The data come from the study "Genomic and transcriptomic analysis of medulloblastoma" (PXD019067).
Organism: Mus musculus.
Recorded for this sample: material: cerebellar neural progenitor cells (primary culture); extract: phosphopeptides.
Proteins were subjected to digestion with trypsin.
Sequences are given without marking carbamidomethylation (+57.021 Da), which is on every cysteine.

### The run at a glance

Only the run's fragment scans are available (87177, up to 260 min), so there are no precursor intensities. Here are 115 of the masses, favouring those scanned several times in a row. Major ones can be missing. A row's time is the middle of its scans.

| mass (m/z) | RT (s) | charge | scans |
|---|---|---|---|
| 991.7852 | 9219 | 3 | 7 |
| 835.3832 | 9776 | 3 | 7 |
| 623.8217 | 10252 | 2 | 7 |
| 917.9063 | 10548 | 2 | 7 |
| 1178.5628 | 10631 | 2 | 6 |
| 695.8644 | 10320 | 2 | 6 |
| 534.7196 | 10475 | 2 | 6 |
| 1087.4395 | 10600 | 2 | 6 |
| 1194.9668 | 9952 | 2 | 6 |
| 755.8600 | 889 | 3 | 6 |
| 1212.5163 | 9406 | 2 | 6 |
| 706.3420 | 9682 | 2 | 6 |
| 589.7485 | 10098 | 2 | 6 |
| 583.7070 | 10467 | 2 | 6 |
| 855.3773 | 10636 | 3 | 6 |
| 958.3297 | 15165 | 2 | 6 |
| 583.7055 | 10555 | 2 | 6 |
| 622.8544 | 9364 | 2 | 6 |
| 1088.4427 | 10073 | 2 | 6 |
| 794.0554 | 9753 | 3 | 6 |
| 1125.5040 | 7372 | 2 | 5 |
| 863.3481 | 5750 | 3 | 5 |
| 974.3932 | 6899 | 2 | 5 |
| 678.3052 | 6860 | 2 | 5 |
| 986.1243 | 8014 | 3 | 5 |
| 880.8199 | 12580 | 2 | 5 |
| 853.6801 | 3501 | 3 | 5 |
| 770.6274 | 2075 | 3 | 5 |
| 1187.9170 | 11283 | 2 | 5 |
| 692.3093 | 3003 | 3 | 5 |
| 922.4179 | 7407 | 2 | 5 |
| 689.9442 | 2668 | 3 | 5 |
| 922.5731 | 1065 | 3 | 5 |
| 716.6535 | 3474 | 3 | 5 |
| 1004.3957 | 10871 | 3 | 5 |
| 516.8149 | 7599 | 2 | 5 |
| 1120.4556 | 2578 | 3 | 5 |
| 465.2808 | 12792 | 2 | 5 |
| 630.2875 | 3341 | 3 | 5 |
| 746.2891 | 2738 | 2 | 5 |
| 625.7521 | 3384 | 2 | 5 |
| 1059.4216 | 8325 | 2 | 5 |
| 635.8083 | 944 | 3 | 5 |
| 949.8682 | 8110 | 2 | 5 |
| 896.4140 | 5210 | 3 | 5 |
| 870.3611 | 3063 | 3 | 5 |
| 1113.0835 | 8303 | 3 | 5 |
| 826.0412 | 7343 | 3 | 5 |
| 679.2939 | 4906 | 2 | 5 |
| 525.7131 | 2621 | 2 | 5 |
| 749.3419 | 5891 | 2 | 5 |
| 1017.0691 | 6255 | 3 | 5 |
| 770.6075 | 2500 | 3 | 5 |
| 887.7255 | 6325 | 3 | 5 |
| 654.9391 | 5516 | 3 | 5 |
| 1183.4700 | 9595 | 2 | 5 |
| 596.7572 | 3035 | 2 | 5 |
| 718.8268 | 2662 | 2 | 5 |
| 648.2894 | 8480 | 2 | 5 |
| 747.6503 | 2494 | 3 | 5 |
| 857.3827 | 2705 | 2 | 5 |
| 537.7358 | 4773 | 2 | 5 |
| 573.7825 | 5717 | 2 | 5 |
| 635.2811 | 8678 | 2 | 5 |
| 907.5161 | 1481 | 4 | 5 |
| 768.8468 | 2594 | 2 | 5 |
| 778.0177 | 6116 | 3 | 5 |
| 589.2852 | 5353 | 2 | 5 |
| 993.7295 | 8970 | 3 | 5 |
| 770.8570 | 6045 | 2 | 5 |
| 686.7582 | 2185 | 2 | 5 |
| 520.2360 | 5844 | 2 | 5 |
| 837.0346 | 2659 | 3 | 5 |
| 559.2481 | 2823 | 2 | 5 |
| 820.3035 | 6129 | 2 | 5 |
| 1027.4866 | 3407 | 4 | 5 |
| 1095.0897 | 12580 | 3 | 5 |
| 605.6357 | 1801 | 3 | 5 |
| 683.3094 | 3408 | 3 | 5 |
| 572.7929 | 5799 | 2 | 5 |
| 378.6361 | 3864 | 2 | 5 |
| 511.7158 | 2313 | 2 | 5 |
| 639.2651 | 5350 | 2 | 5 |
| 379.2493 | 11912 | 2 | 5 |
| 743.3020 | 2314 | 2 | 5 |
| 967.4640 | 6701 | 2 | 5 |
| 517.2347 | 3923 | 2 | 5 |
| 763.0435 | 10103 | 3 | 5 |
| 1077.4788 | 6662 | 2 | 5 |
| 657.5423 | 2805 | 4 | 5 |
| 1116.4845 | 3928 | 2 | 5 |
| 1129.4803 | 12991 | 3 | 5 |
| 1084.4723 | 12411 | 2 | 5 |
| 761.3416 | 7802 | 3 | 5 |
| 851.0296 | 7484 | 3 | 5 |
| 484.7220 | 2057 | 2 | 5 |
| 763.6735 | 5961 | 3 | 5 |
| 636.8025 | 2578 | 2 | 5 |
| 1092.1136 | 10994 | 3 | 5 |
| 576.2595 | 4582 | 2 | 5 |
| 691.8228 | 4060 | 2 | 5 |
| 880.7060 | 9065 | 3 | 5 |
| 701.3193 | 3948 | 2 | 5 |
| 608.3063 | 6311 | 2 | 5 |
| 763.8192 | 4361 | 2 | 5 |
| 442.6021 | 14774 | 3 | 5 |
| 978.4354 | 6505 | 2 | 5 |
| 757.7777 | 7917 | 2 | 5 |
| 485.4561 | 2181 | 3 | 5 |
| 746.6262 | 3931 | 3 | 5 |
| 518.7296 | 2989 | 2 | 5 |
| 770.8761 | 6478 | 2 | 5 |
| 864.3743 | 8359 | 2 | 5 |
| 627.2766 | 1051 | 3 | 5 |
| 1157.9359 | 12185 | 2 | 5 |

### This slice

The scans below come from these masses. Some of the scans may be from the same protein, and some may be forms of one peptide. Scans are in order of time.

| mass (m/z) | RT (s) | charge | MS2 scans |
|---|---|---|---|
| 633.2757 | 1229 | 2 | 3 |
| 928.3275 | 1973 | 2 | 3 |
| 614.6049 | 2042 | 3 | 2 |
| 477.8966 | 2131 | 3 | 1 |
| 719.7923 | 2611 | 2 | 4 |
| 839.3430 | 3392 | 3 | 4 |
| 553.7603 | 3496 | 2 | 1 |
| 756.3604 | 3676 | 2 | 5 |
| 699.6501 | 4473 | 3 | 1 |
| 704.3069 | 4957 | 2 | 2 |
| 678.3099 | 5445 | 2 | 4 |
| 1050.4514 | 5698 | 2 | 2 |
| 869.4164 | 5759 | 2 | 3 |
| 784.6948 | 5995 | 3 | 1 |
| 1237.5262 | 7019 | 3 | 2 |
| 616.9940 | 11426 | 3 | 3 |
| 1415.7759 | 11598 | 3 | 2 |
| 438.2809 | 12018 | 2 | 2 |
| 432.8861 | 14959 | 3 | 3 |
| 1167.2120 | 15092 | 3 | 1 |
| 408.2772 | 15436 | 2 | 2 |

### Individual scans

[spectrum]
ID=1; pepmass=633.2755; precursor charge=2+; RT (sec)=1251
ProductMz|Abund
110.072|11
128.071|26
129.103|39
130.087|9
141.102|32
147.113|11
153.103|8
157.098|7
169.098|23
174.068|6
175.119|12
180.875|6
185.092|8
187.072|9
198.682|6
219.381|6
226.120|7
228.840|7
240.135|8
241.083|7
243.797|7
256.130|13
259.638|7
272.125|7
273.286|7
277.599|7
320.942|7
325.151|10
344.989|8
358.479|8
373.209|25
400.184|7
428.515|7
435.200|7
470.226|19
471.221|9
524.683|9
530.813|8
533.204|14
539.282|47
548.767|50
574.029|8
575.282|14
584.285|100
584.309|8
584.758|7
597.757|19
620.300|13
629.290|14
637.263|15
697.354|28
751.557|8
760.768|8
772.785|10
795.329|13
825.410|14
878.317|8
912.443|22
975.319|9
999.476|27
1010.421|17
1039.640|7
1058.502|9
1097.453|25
What each peak is: 147.113 (y1 +K); 373.209 (y3 +PE); 637.263 (y5 +PS(ph)); 795.329 (y7 +SA); 1010.421 (y9 +SQ); 1097.453 (y10 +S); 597.757 (y11 2+ +P); 169.098 (b2 +AP); 256.130 (b3 +S); 471.221 (b5 +SQ); 629.290 (b7 +SA); 129.103 (y1-H2O); 130.087 (y1-NH3); 539.282 (y5-H3PO4); 697.354 (y7-H3PO4); 825.410 (y8-H3PO4); 912.443 (y9-H3PO4); 999.476 (y10-H3PO4); 548.767 (y11-H3PO4 2+); 325.151 (b4-H2O); 141.102 (a2); 584.285 (precursor-H3PO4 2+); 157.098 (internal PS-CO); 185.092 (internal PS); 272.125 (internal PSS); 400.184 (internal PSSQ)
Hits:
  APSSQSAPS(ph)PEK, 99%

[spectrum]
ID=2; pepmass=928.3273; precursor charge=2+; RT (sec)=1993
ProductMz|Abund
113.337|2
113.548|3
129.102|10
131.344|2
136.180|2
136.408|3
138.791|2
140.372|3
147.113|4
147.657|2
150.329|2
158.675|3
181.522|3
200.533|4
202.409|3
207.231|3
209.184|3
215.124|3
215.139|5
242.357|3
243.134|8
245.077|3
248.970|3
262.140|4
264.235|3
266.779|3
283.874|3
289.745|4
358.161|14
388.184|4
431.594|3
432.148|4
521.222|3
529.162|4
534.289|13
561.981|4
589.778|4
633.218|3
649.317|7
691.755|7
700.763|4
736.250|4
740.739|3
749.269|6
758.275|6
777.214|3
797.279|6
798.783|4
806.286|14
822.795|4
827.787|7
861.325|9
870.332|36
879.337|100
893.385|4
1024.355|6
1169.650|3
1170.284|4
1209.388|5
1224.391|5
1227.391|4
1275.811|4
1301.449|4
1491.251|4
What each peak is: -
Hits: unknown

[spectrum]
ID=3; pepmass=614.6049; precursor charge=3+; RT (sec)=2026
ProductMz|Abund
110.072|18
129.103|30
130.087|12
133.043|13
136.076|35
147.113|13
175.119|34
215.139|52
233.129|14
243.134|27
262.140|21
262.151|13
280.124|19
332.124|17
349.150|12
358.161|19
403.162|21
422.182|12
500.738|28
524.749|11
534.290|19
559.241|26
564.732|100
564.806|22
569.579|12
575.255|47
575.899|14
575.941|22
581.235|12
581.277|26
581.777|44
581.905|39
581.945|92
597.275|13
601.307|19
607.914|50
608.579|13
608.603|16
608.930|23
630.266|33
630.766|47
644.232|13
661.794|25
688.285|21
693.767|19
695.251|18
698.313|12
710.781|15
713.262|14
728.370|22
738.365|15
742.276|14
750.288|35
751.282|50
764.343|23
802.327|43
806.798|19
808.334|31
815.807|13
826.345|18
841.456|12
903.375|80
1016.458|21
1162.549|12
What each peak is: 175.119 (y1 +R); 262.151 (y2 +S); 422.182 (y3 +C); 559.241 (y4 +H); 280.124 (y4 2+); 688.285 (y5 +E); 802.327 (y6 +N); 903.375 (y7 +T); 1016.458 (y8 +L); 713.262 (b7); 826.345 (b8 +L); 695.251 (b7-H2O); 728.370 (b8-H3PO4); 808.334 (b8-H2O); 841.456 (b9-H3PO4); 581.945 (precursor-H3PO4 3+); 608.603 (precursor-H2O 3+); 608.930 (precursor-NH3 3+); 110.072 (imm(H)); 133.043 (imm(C(cam)))
Hits:
  RS(ph)SGASSLLTNEHCSR, 40%
  RSS(ph)GASSLLTNEHCSR, 35%
  RSSGAS(ph)SLLTNEHCSR, 20%
The fragments leave the site open.

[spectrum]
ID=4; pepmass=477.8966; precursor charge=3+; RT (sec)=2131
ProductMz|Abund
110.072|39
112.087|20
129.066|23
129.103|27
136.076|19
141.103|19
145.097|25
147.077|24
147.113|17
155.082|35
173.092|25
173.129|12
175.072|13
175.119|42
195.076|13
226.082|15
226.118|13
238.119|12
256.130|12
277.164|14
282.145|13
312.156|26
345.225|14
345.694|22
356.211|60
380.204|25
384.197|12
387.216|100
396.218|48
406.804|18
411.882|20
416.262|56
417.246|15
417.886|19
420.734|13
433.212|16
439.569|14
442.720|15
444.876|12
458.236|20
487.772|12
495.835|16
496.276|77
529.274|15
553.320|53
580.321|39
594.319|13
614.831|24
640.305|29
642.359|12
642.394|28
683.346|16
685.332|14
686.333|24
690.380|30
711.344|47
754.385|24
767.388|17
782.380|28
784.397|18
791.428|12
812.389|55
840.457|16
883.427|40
What each peak is: 175.119 (y1 +R); 345.225 (y3 +GL); 416.262 (y4 +A); 553.320 (y5 +H); 277.164 (y5 2+); 690.380 (y6 +H); 345.694 (y6 2+); 791.428 (y7 +T); 396.218 (y7 2+); 496.276 (y9 2+ +SL); 175.072 (b2 +SS); 387.216 (y7-H2O 2+); 580.321 (y11-H3PO4 2+); 147.077 (a2); 110.072 (imm(H)); 112.087 (imm(R-NH3))
Hits:
  SSS(ph)VSLTHHAGLR, 98%

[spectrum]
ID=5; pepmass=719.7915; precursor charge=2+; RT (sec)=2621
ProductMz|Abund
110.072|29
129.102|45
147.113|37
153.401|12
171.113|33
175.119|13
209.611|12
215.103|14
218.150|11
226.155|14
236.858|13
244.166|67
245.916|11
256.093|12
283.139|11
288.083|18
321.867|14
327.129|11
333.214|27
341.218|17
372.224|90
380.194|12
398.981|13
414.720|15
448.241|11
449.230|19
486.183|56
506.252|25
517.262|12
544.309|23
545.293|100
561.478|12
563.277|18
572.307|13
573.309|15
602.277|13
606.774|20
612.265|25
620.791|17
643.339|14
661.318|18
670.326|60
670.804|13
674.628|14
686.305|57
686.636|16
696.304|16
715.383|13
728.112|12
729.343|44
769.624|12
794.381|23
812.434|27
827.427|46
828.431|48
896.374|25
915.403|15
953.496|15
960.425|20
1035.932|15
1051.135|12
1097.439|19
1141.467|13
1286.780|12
What each peak is: 147.113 (y1 +K); 244.166 (y2 +P); 517.262 (y5 +TGD); 729.343 (y7 +PD); 915.403 (y9 +GE); 129.102 (y1-H2O); 226.155 (y2-H2O); 606.774 (y12-H3PO4 2+); 612.265 (b7-H3PO4); 1097.439 (b12-H3PO4); 670.804 (precursor-H3PO4 2+)
Hits:
  GAVS(ph)EGEPDTGDPK, 90%

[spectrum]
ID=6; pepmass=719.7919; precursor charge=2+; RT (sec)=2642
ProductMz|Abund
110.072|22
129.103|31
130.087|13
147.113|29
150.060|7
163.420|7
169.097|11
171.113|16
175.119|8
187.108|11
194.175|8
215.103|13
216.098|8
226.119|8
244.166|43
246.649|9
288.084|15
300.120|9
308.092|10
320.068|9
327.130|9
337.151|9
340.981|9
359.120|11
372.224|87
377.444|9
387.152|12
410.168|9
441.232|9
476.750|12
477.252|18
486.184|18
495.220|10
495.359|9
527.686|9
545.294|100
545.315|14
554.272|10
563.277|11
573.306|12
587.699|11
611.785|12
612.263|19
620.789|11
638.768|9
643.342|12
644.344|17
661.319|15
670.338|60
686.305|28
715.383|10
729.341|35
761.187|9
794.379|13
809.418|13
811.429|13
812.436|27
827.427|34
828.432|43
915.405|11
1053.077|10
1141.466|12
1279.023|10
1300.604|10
The same precursor as scan 5 and at about the same time. Recurring here: scan 5's y1, y2, y7 and y9.
What each peak is: 147.113 (y1 +K); 244.166 (y2 +P); 729.341 (y7); 915.405 (y9 +GE); 129.103 (y1-H2O); 130.087 (y1-NH3); 612.263 (b7-H3PO4)
Hits:
  GAVS(ph)EGEPDTGDPK, 90%

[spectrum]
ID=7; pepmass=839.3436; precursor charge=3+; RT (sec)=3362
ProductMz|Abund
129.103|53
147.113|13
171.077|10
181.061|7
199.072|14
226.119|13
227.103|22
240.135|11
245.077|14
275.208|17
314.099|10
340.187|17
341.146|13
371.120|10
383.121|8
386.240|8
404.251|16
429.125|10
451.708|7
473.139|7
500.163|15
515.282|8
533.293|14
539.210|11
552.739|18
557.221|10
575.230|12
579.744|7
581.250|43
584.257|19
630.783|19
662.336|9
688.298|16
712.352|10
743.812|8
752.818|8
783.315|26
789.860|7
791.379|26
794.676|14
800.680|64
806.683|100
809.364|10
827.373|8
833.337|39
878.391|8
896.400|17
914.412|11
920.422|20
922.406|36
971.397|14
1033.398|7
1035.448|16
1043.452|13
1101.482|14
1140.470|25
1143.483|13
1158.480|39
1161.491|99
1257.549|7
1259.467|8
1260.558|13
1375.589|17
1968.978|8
What each peak is: 147.113 (y1 +K); 275.208 (y2 +K); 404.251 (y3 +E); 533.293 (y4 +E); 662.336 (y5 +E); 791.379 (y6 +E); 920.422 (y7 +E); 1035.448 (y8 +D); 1259.467 (y10 +GS(ph)); 971.397 (y16 2+); 575.230 (b5); 914.412 (b8 +PEI); 1043.452 (b9 +E); 1158.480 (b10 +D); 579.744 (b10 2+); 1257.549 (b11 +V); 129.103 (y1-H2O); 386.240 (y3-H2O); 515.282 (y4-H2O); 451.708 (y7-H2O 2+); 552.739 (y9-H3PO4 2+); 1161.491 (y10-H3PO4); 581.250 (y10-H3PO4 2+); 1260.558 (y11-H3PO4); 630.783 (y11-H3PO4 2+); 1375.589 (y12-H3PO4); 688.298 (y12-H3PO4 2+); 752.818 (y13-H3PO4 2+); 809.364 (y14-H3PO4 2+); 922.406 (y16-H3PO4 2+); 1101.482 (y19-H3PO4 2+); 199.072 (b2-H2O); 314.099 (b3-H2O); 429.125 (b4-H2O); 557.221 (b5-H2O); 783.315 (b7-H2O); 896.400 (b8-H2O); 1140.470 (b10-H2O); 806.683 (precursor-H3PO4 3+); 833.337 (precursor-H2O 3+); 227.103 (internal PE); 245.077 (internal ED); 340.187 (internal PEI); 584.257 (internal PEIED)
Hits:
  ESDDKPEIEDVGS(ph)DEEEEEKK, 99%

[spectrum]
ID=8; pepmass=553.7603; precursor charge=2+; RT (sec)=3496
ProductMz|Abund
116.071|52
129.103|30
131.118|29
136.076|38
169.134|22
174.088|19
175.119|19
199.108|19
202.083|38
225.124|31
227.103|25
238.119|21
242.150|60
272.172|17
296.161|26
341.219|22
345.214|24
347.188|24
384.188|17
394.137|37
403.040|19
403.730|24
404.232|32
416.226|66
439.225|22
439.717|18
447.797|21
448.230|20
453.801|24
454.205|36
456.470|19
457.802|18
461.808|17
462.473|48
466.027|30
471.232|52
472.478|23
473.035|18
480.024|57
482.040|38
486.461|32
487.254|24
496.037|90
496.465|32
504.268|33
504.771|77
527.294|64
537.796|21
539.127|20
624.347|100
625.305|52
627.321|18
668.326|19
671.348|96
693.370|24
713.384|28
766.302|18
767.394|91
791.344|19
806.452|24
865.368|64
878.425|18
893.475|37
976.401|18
What each peak is: 116.071 (y1 +P); 394.137 (y3 +PT(ph)); 766.302 (y6 +KDE); 865.368 (y7 +V); 242.150 (b2 +IQ); 341.219 (b3 +V); 713.384 (b6 +KDE); 199.108 (y2-H3PO4); 296.161 (y3-H3PO4); 668.326 (y6-H3PO4); 767.394 (y7-H3PO4); 976.401 (y8-NH3); 448.230 (y8-H3PO4 2+); 225.124 (b2-NH3); 893.475 (b8-H3PO4); 504.771 (precursor-H3PO4 2+)
Hits:
  IQVKDEPT(ph)P, 99%

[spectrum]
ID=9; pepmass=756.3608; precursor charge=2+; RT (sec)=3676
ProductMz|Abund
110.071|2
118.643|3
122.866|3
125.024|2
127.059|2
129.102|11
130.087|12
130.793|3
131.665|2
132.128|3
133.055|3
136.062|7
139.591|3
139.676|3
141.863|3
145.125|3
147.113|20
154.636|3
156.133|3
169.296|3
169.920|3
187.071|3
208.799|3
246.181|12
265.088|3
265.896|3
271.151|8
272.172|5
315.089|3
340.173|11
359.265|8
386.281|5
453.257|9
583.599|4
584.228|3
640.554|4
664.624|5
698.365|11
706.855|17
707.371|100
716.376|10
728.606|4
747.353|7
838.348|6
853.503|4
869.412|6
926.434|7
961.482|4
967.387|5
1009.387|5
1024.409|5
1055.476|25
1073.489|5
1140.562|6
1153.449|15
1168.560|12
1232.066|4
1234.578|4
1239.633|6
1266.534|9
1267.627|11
What each peak is: 147.113 (y1 +K); 246.181 (y2 +V); 359.265 (y3 +L); 961.482 (y9); 271.151 (b2 +RN); 838.348 (b7); 967.387 (b8 +E); 1024.409 (b9 +G); 1153.449 (b10 +E); 1266.534 (b11 +L); 129.102 (y1-H2O); 130.087 (y1-NH3); 340.173 (b3-H3PO4); 453.257 (b4-H3PO4); 869.412 (b8-H3PO4); 926.434 (b9-H3PO4); 1055.476 (b10-H3PO4); 1168.560 (b11-H3PO4); 1267.627 (b12-H3PO4); 707.371 (precursor-H3PO4 2+); 747.353 (precursor-H2O 2+); 187.071 (internal GE)
Hits:
  RNS(ph)LTGEEGELVK, 99%

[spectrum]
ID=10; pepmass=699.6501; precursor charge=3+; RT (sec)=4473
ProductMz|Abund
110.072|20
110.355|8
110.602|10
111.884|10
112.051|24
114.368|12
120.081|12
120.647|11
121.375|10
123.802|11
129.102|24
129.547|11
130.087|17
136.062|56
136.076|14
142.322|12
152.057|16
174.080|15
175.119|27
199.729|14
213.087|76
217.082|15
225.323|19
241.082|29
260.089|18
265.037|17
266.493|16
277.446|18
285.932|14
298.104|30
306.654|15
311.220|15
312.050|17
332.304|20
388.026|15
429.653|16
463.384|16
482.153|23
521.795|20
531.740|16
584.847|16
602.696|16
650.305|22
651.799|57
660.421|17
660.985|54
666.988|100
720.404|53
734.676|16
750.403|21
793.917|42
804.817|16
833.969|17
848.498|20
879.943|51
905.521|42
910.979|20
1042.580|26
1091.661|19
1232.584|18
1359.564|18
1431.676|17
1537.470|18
What each peak is: 175.119 (y1 +R); 720.404 (y6); 848.498 (y7 +K); 905.521 (y8 +G); 1042.580 (y9 +H); 521.795 (y9 2+); 750.403 (y14 2+); 793.917 (y15 2+ +S); 879.943 (y17 2+ +GD); 241.082 (b2-H3PO4); 298.104 (b3-H3PO4); 666.988 (precursor-H3PO4 3+); 260.089 (internal GDS); 110.072 (imm(H)); 136.076 (imm(Y))
Hits:
  (ac)-S(ph)EGDSVGDSVHGKPSVVYR, 99%

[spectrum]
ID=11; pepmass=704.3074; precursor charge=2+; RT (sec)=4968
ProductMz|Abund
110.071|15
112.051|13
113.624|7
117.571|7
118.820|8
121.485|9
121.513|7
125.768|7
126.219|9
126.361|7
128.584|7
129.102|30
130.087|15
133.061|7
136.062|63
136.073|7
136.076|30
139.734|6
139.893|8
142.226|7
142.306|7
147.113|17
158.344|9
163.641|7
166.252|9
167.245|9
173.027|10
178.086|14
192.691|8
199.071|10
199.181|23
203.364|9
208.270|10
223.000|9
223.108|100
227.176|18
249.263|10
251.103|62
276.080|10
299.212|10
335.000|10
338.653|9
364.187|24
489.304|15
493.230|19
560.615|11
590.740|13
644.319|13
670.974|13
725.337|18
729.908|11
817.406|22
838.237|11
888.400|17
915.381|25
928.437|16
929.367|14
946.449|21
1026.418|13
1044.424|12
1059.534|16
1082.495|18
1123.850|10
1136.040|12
What each peak is: 147.113 (y1 +K); 489.304 (y4 +TQL); 915.381 (y8); 1044.424 (y9 +E); 251.103 (b2 +SY); 364.187 (b3 +L); 493.230 (b4 +E); 129.102 (y1-H2O); 130.087 (y1-NH3); 817.406 (y8-H3PO4); 946.449 (y9-H3PO4); 1026.418 (y9-H2O); 1059.534 (y10-H3PO4); 223.108 (a2); 136.076 (imm(Y))
Hits:
  SYLEGSS(ph)DTQLK, 45%
  SYLEGS(ph)SDTQLK, 45%
The fragments leave the site open.

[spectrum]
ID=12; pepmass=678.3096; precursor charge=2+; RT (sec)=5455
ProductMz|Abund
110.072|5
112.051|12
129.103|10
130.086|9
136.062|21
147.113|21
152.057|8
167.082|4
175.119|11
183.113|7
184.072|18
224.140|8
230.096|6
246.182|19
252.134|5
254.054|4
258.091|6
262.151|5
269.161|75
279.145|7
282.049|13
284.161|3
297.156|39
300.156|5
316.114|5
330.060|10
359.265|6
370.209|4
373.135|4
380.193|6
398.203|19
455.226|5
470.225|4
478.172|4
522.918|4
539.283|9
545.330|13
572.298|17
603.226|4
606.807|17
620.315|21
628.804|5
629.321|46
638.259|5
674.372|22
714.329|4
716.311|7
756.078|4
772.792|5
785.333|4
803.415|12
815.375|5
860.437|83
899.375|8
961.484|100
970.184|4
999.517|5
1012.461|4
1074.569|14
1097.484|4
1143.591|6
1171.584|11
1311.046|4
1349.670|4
Against scan 9, the neutral mass is about 156.10 Da lighter. The peaks in common include that scan's y1, y2, y3 and y9.
What each peak is: 147.113 (y1 +K); 246.182 (y2 +V); 359.265 (y3 +L); 545.330 (y5 +GE); 674.372 (y6 +E); 803.415 (y7 +E); 860.437 (y8 +G); 961.484 (y9 +T); 1074.569 (y10 +L); 282.049 (b2 +NS(ph)); 129.103 (y1-H2O); 130.086 (y1-NH3); 1143.591 (y11-H3PO4); 572.298 (y11-H3PO4 2+); 184.072 (b2-H3PO4); 297.156 (b3-H3PO4); 398.203 (b4-H3PO4); 478.172 (b4-H2O); 455.226 (b5-H3PO4); 899.375 (b9-H3PO4); 1012.461 (b10-H3PO4); 254.054 (a2); 629.321 (precursor-H3PO4 2+); 300.156 (internal GEL); 316.114 (internal GEE); 373.135 (internal GEEG)
Hits:
  NS(ph)LTGEEGELVK, 99%

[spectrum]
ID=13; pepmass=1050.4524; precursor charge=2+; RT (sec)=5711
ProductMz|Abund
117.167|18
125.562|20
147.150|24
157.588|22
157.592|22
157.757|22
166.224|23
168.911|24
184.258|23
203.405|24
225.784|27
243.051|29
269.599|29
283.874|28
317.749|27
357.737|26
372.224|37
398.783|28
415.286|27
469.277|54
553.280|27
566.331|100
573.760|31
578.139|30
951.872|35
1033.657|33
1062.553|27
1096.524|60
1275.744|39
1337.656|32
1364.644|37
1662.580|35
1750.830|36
What each peak is: 372.224 (y3 +PQK); 469.277 (y4 +P); 566.331 (y5 +P); 1096.524 (y9)
Hits:
  ASQSS(ph)PGPPDPCLCPPPQK, 45%
  ASQS(ph)SPGPPDPCLCPPPQK, 15%
  none of these, 40%
The fragments leave the site open.

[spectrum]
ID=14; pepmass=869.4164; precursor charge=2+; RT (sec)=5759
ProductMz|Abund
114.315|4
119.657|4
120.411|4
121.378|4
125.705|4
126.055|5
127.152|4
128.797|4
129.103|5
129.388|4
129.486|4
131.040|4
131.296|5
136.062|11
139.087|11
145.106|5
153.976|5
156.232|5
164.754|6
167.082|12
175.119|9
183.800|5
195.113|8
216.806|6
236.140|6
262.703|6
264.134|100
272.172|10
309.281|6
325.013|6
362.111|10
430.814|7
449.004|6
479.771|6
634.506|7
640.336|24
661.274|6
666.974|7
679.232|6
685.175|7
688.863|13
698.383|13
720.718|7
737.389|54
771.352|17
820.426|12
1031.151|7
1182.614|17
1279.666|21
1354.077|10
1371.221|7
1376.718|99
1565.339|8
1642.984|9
What each peak is: 175.119 (y1 +R); 698.383 (y6); 1182.614 (y12); 1279.666 (y13 +P); 640.336 (y13 2+); 1376.718 (y14 +P); 688.863 (y14 2+); 737.389 (y15 2+ +P); 362.111 (b3 +S(ph)PP); 167.082 (b2-H3PO4); 264.134 (b3-H3PO4); 820.426 (precursor-H3PO4 2+); 195.113 (internal PP)
Hits:
  S(ph)PPPPPASAASPPESLR, 90%

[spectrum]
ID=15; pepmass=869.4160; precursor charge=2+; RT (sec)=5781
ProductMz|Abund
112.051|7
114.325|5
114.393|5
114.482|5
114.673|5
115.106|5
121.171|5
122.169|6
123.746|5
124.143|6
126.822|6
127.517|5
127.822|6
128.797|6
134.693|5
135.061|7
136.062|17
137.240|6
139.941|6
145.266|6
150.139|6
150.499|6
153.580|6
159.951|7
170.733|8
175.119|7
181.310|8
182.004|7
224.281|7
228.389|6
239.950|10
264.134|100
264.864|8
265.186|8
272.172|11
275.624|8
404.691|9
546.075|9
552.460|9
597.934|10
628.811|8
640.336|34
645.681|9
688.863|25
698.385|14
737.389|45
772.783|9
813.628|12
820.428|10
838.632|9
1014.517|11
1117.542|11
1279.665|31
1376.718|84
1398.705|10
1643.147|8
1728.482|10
The same precursor as scan 14 and at about the same time. Recurring here: scan 14's y1, y6, y13, y13 2+, y14, y14 2+ and y15 2+.
What each peak is: 175.119 (y1 +R); 698.385 (y6); 1014.517 (y10); 1279.665 (y13 +PPA); 640.336 (y13 2+); 1376.718 (y14 +P); 688.863 (y14 2+); 737.389 (y15 2+ +P); 264.134 (b3-H3PO4); 820.428 (precursor-H3PO4 2+)
Hits:
  S(ph)PPPPPASAASPPESLR, 90%

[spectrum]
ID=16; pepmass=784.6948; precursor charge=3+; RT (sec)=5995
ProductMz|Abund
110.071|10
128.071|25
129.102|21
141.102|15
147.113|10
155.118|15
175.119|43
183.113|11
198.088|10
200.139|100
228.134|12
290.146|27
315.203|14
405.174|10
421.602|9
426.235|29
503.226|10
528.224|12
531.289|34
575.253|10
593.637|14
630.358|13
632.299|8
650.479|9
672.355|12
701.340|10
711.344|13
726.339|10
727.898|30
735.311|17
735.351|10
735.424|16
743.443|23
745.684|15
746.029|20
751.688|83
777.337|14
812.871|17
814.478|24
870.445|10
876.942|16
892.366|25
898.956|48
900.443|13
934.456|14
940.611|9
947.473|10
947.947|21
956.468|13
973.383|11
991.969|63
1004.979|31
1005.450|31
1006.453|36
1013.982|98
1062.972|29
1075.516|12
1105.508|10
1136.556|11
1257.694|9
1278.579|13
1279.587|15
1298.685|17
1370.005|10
What each peak is: 175.119 (y1 +R); 290.146 (y2 +D); 531.289 (y5 +AGI); 630.358 (y6 +V); 743.443 (y7 +L); 814.478 (y8 +A); 1298.685 (y12); 727.898 (y13 2+ +R); 947.947 (y17 2+); 1005.450 (y18 2+ +D); 1062.972 (y19 2+ +D); 228.134 (b2 +NI); 870.445 (y16-H3PO4 2+); 898.956 (y17-H3PO4 2+); 956.468 (y18-H3PO4 2+); 1013.982 (y19-H3PO4 2+); 812.871 (b15-H3PO4 2+); 200.139 (a2); 110.071 (imm(H))
Hits:
  NIDDGTS(ph)DRPYSHALVAGIDR, 50%
  NIDDGT(ph)SDRPYSHALVAGIDR, 45%
The fragments leave the site open.

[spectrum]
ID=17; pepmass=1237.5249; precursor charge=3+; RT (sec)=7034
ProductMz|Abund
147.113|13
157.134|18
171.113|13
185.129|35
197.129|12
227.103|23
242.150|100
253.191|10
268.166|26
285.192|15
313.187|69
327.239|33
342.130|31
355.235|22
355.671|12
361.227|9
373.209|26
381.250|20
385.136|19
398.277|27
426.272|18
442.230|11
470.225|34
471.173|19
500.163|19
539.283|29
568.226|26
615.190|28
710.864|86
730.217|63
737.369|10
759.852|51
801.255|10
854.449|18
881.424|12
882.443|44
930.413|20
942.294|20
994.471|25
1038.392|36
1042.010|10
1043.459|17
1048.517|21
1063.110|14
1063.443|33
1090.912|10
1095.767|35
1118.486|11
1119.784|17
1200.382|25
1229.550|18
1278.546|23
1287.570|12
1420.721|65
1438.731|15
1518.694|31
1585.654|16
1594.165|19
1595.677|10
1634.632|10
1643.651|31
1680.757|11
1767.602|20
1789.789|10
What each peak is: 147.113 (y1 +K); 373.209 (y3 +PE); 1518.694 (y14); 759.852 (y14 2+); 930.413 (y17 2+ +PED); 1043.459 (y19 2+ +PE); 1278.546 (y23 2+); 185.129 (b2 +LA); 242.150 (b3 +G); 355.235 (b4 +L); 426.272 (b5 +A); 442.230 (y4-H3PO4); 539.283 (y5-H3PO4); 1420.721 (y14-H3PO4); 710.864 (y14-H3PO4 2+); 881.424 (y17-H3PO4 2+); 994.471 (y19-H3PO4 2+); 1229.550 (y23-H3PO4 2+); 1594.165 (y30-H3PO4 2+); 1634.632 (y30-NH3 2+); 157.134 (a2); 327.239 (a4); 398.277 (a5); 171.113 (internal GL); 227.103 (internal EP); 313.187 (internal AGLA); 342.130 (internal PDE); 385.136 (internal PGDD); 471.173 (internal PDEE); 500.163 (internal PGDDD); 568.226 (internal PDEEP); 615.190 (internal PGDDDD)
Hits:
  LAGLAPGDDDDDPDEEPEPEDPRAPSSQSAPS(ph)PEK, 85%
  none of these, 15%

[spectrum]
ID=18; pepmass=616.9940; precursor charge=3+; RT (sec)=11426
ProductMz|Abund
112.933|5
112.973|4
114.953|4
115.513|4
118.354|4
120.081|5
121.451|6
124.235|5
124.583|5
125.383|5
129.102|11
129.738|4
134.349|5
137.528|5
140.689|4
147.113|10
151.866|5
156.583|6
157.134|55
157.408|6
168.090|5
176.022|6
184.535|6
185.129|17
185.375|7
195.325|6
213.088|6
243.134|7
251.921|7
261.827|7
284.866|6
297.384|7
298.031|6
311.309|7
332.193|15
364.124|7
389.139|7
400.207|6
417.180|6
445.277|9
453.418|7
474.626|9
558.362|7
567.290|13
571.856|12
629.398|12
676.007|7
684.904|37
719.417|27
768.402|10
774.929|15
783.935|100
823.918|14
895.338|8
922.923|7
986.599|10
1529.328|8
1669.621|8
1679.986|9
What each peak is: 147.113 (y1 +K); 332.193 (y4 +GGA); 445.277 (y5 +L); 558.362 (y6 +I); 629.398 (y7 +A); 986.599 (y10 +PFL); 571.856 (y11 2+ +R); 684.904 (y13 2+ +PE); 768.402 (y14 2+ +S(ph)); 185.129 (b2 +AL); 129.102 (y1-H2O); 719.417 (y14-H3PO4 2+); 783.935 (y15-H3PO4 2+); 823.918 (y15-H2O 2+); 157.134 (a2); 243.134 (internal LE); 120.081 (imm(F))
Hits:
  ALES(ph)PERPFLAILGGAK, 99%

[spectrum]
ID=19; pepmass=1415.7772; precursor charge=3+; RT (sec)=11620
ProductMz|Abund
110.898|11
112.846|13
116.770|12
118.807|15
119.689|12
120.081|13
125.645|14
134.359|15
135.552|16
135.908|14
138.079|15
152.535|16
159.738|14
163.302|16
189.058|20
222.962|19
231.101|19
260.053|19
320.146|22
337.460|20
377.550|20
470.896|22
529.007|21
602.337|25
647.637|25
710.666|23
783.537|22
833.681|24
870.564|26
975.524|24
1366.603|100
What each peak is: -
Hits: no confident match

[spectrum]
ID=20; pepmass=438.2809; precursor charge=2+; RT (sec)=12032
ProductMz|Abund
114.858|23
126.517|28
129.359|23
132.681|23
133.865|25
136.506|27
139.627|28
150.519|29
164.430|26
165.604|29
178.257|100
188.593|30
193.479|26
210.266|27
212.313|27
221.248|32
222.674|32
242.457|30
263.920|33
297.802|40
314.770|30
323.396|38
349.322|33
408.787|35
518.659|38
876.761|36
What each peak is: -
Hits: not identified

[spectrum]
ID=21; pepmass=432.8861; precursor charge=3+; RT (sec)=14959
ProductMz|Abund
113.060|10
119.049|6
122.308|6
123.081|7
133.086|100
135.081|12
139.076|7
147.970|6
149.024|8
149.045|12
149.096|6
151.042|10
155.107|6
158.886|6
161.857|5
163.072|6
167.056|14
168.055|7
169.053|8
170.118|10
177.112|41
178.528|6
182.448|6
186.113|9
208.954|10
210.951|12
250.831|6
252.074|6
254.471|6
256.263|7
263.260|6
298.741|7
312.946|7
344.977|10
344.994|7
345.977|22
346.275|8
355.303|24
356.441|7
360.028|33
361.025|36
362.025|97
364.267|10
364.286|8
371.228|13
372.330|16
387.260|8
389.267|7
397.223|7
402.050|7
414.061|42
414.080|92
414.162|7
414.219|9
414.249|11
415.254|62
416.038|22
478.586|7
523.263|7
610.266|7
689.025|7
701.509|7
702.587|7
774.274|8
What each peak is: -
Hits: not identified

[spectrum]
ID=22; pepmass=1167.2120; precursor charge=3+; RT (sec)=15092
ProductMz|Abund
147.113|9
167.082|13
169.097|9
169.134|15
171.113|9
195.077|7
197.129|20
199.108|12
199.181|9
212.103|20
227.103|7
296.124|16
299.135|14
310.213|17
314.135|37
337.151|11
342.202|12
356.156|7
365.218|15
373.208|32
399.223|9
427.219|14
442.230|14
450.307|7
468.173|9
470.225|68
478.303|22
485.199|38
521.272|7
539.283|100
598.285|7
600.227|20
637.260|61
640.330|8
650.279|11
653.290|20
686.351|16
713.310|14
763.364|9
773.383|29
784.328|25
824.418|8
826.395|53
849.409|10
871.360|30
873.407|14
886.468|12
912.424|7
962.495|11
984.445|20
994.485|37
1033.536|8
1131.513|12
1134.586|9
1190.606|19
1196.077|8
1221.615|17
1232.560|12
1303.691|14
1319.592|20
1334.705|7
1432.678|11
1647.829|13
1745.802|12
What each peak is: -
Hits: no reliable match

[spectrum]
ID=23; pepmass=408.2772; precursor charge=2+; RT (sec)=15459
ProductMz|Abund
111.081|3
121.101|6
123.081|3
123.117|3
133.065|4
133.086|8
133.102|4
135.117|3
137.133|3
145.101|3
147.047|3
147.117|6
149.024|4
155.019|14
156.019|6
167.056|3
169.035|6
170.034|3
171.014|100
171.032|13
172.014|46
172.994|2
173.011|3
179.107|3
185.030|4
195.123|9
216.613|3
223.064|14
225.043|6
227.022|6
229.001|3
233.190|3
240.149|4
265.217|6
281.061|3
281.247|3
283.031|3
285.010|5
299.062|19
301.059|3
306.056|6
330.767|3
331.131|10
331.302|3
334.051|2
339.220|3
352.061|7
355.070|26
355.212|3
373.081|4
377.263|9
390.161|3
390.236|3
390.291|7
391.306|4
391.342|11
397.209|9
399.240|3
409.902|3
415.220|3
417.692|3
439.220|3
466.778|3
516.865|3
What each peak is: -
Hits: no peptide assigned

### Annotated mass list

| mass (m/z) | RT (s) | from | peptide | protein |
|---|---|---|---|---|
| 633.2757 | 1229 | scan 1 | APSSQSAPS(ph)PEK | Dhrs13 |
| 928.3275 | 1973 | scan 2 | unknown | - |
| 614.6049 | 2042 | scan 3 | RS(ph)SGASSLLTNEHCSR (site uncertain) | Pde3b |
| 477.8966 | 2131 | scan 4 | SSS(ph)VSLTHHAGLR | Pde3b |
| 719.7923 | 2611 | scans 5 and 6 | GAVS(ph)EGEPDTGDPK | Rcor2 |
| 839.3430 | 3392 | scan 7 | ESDDKPEIEDVGS(ph)DEEEEEKK | Hsp90aa1 |
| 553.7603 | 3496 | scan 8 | IQVKDEPT(ph)P | Dhrs13 |
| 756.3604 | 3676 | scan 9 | RNS(ph)LTGEEGELVK | Sgpp1 |
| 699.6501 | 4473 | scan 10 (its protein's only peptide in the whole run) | (ac)-S(ph)EGDSVGDSVHGKPSVVYR | Rer1 (rests on one peptide) |
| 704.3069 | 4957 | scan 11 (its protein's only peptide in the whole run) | SYLEGSS(ph)DTQLK (site uncertain) | Ddx20 (rests on one peptide) |
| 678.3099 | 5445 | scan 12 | NS(ph)LTGEEGELVK | Sgpp1 |
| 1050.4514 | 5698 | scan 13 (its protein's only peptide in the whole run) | ASQSS(ph)PGPPDPCLCPPPQK (only a guess) | Nacad, if the peptide is right (rests on one peptide) |
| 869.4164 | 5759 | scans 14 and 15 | S(ph)PPPPPASAASPPESLR | Pde3b |
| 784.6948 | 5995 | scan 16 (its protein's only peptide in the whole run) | NIDDGTS(ph)DRPYSHALVAGIDR (site uncertain) | Rpl27 (rests on one peptide) |
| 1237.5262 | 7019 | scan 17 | LAGLAPGDDDDDPDEEPEPEDPRAPSSQSAPS(ph)PEK | Dhrs13 |
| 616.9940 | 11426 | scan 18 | ALES(ph)PERPFLAILGGAK | Pgk1 |
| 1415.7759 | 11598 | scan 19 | unknown | - |
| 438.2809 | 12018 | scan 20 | unknown | - |
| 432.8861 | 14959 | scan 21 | unknown | - |
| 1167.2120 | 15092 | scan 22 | unknown | - |
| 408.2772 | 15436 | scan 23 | unknown | - |

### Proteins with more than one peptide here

- Scans 1, 8 and 17: 3 peptides of Dehydrogenase/reductase SDR family member 13 (Dhrs13, Q5SS80). These scans cover residues 310-344 and 368-376 of its 376 residues.
- Scans 3, 4, 14 and 15: 3 peptides of cGMP-inhibited 3',5'-cyclic phosphodiesterase 3B (Pde3b, Q61409). These scans cover residues 15-31, 419-434 and 472-484 of its 1100 residues.
- Scans 9 and 12: 2 peptides of Sphingosine-1-phosphate phosphatase 1 (Sgpp1, Q9JI99). These scans cover residues 99-111 of its 430 residues.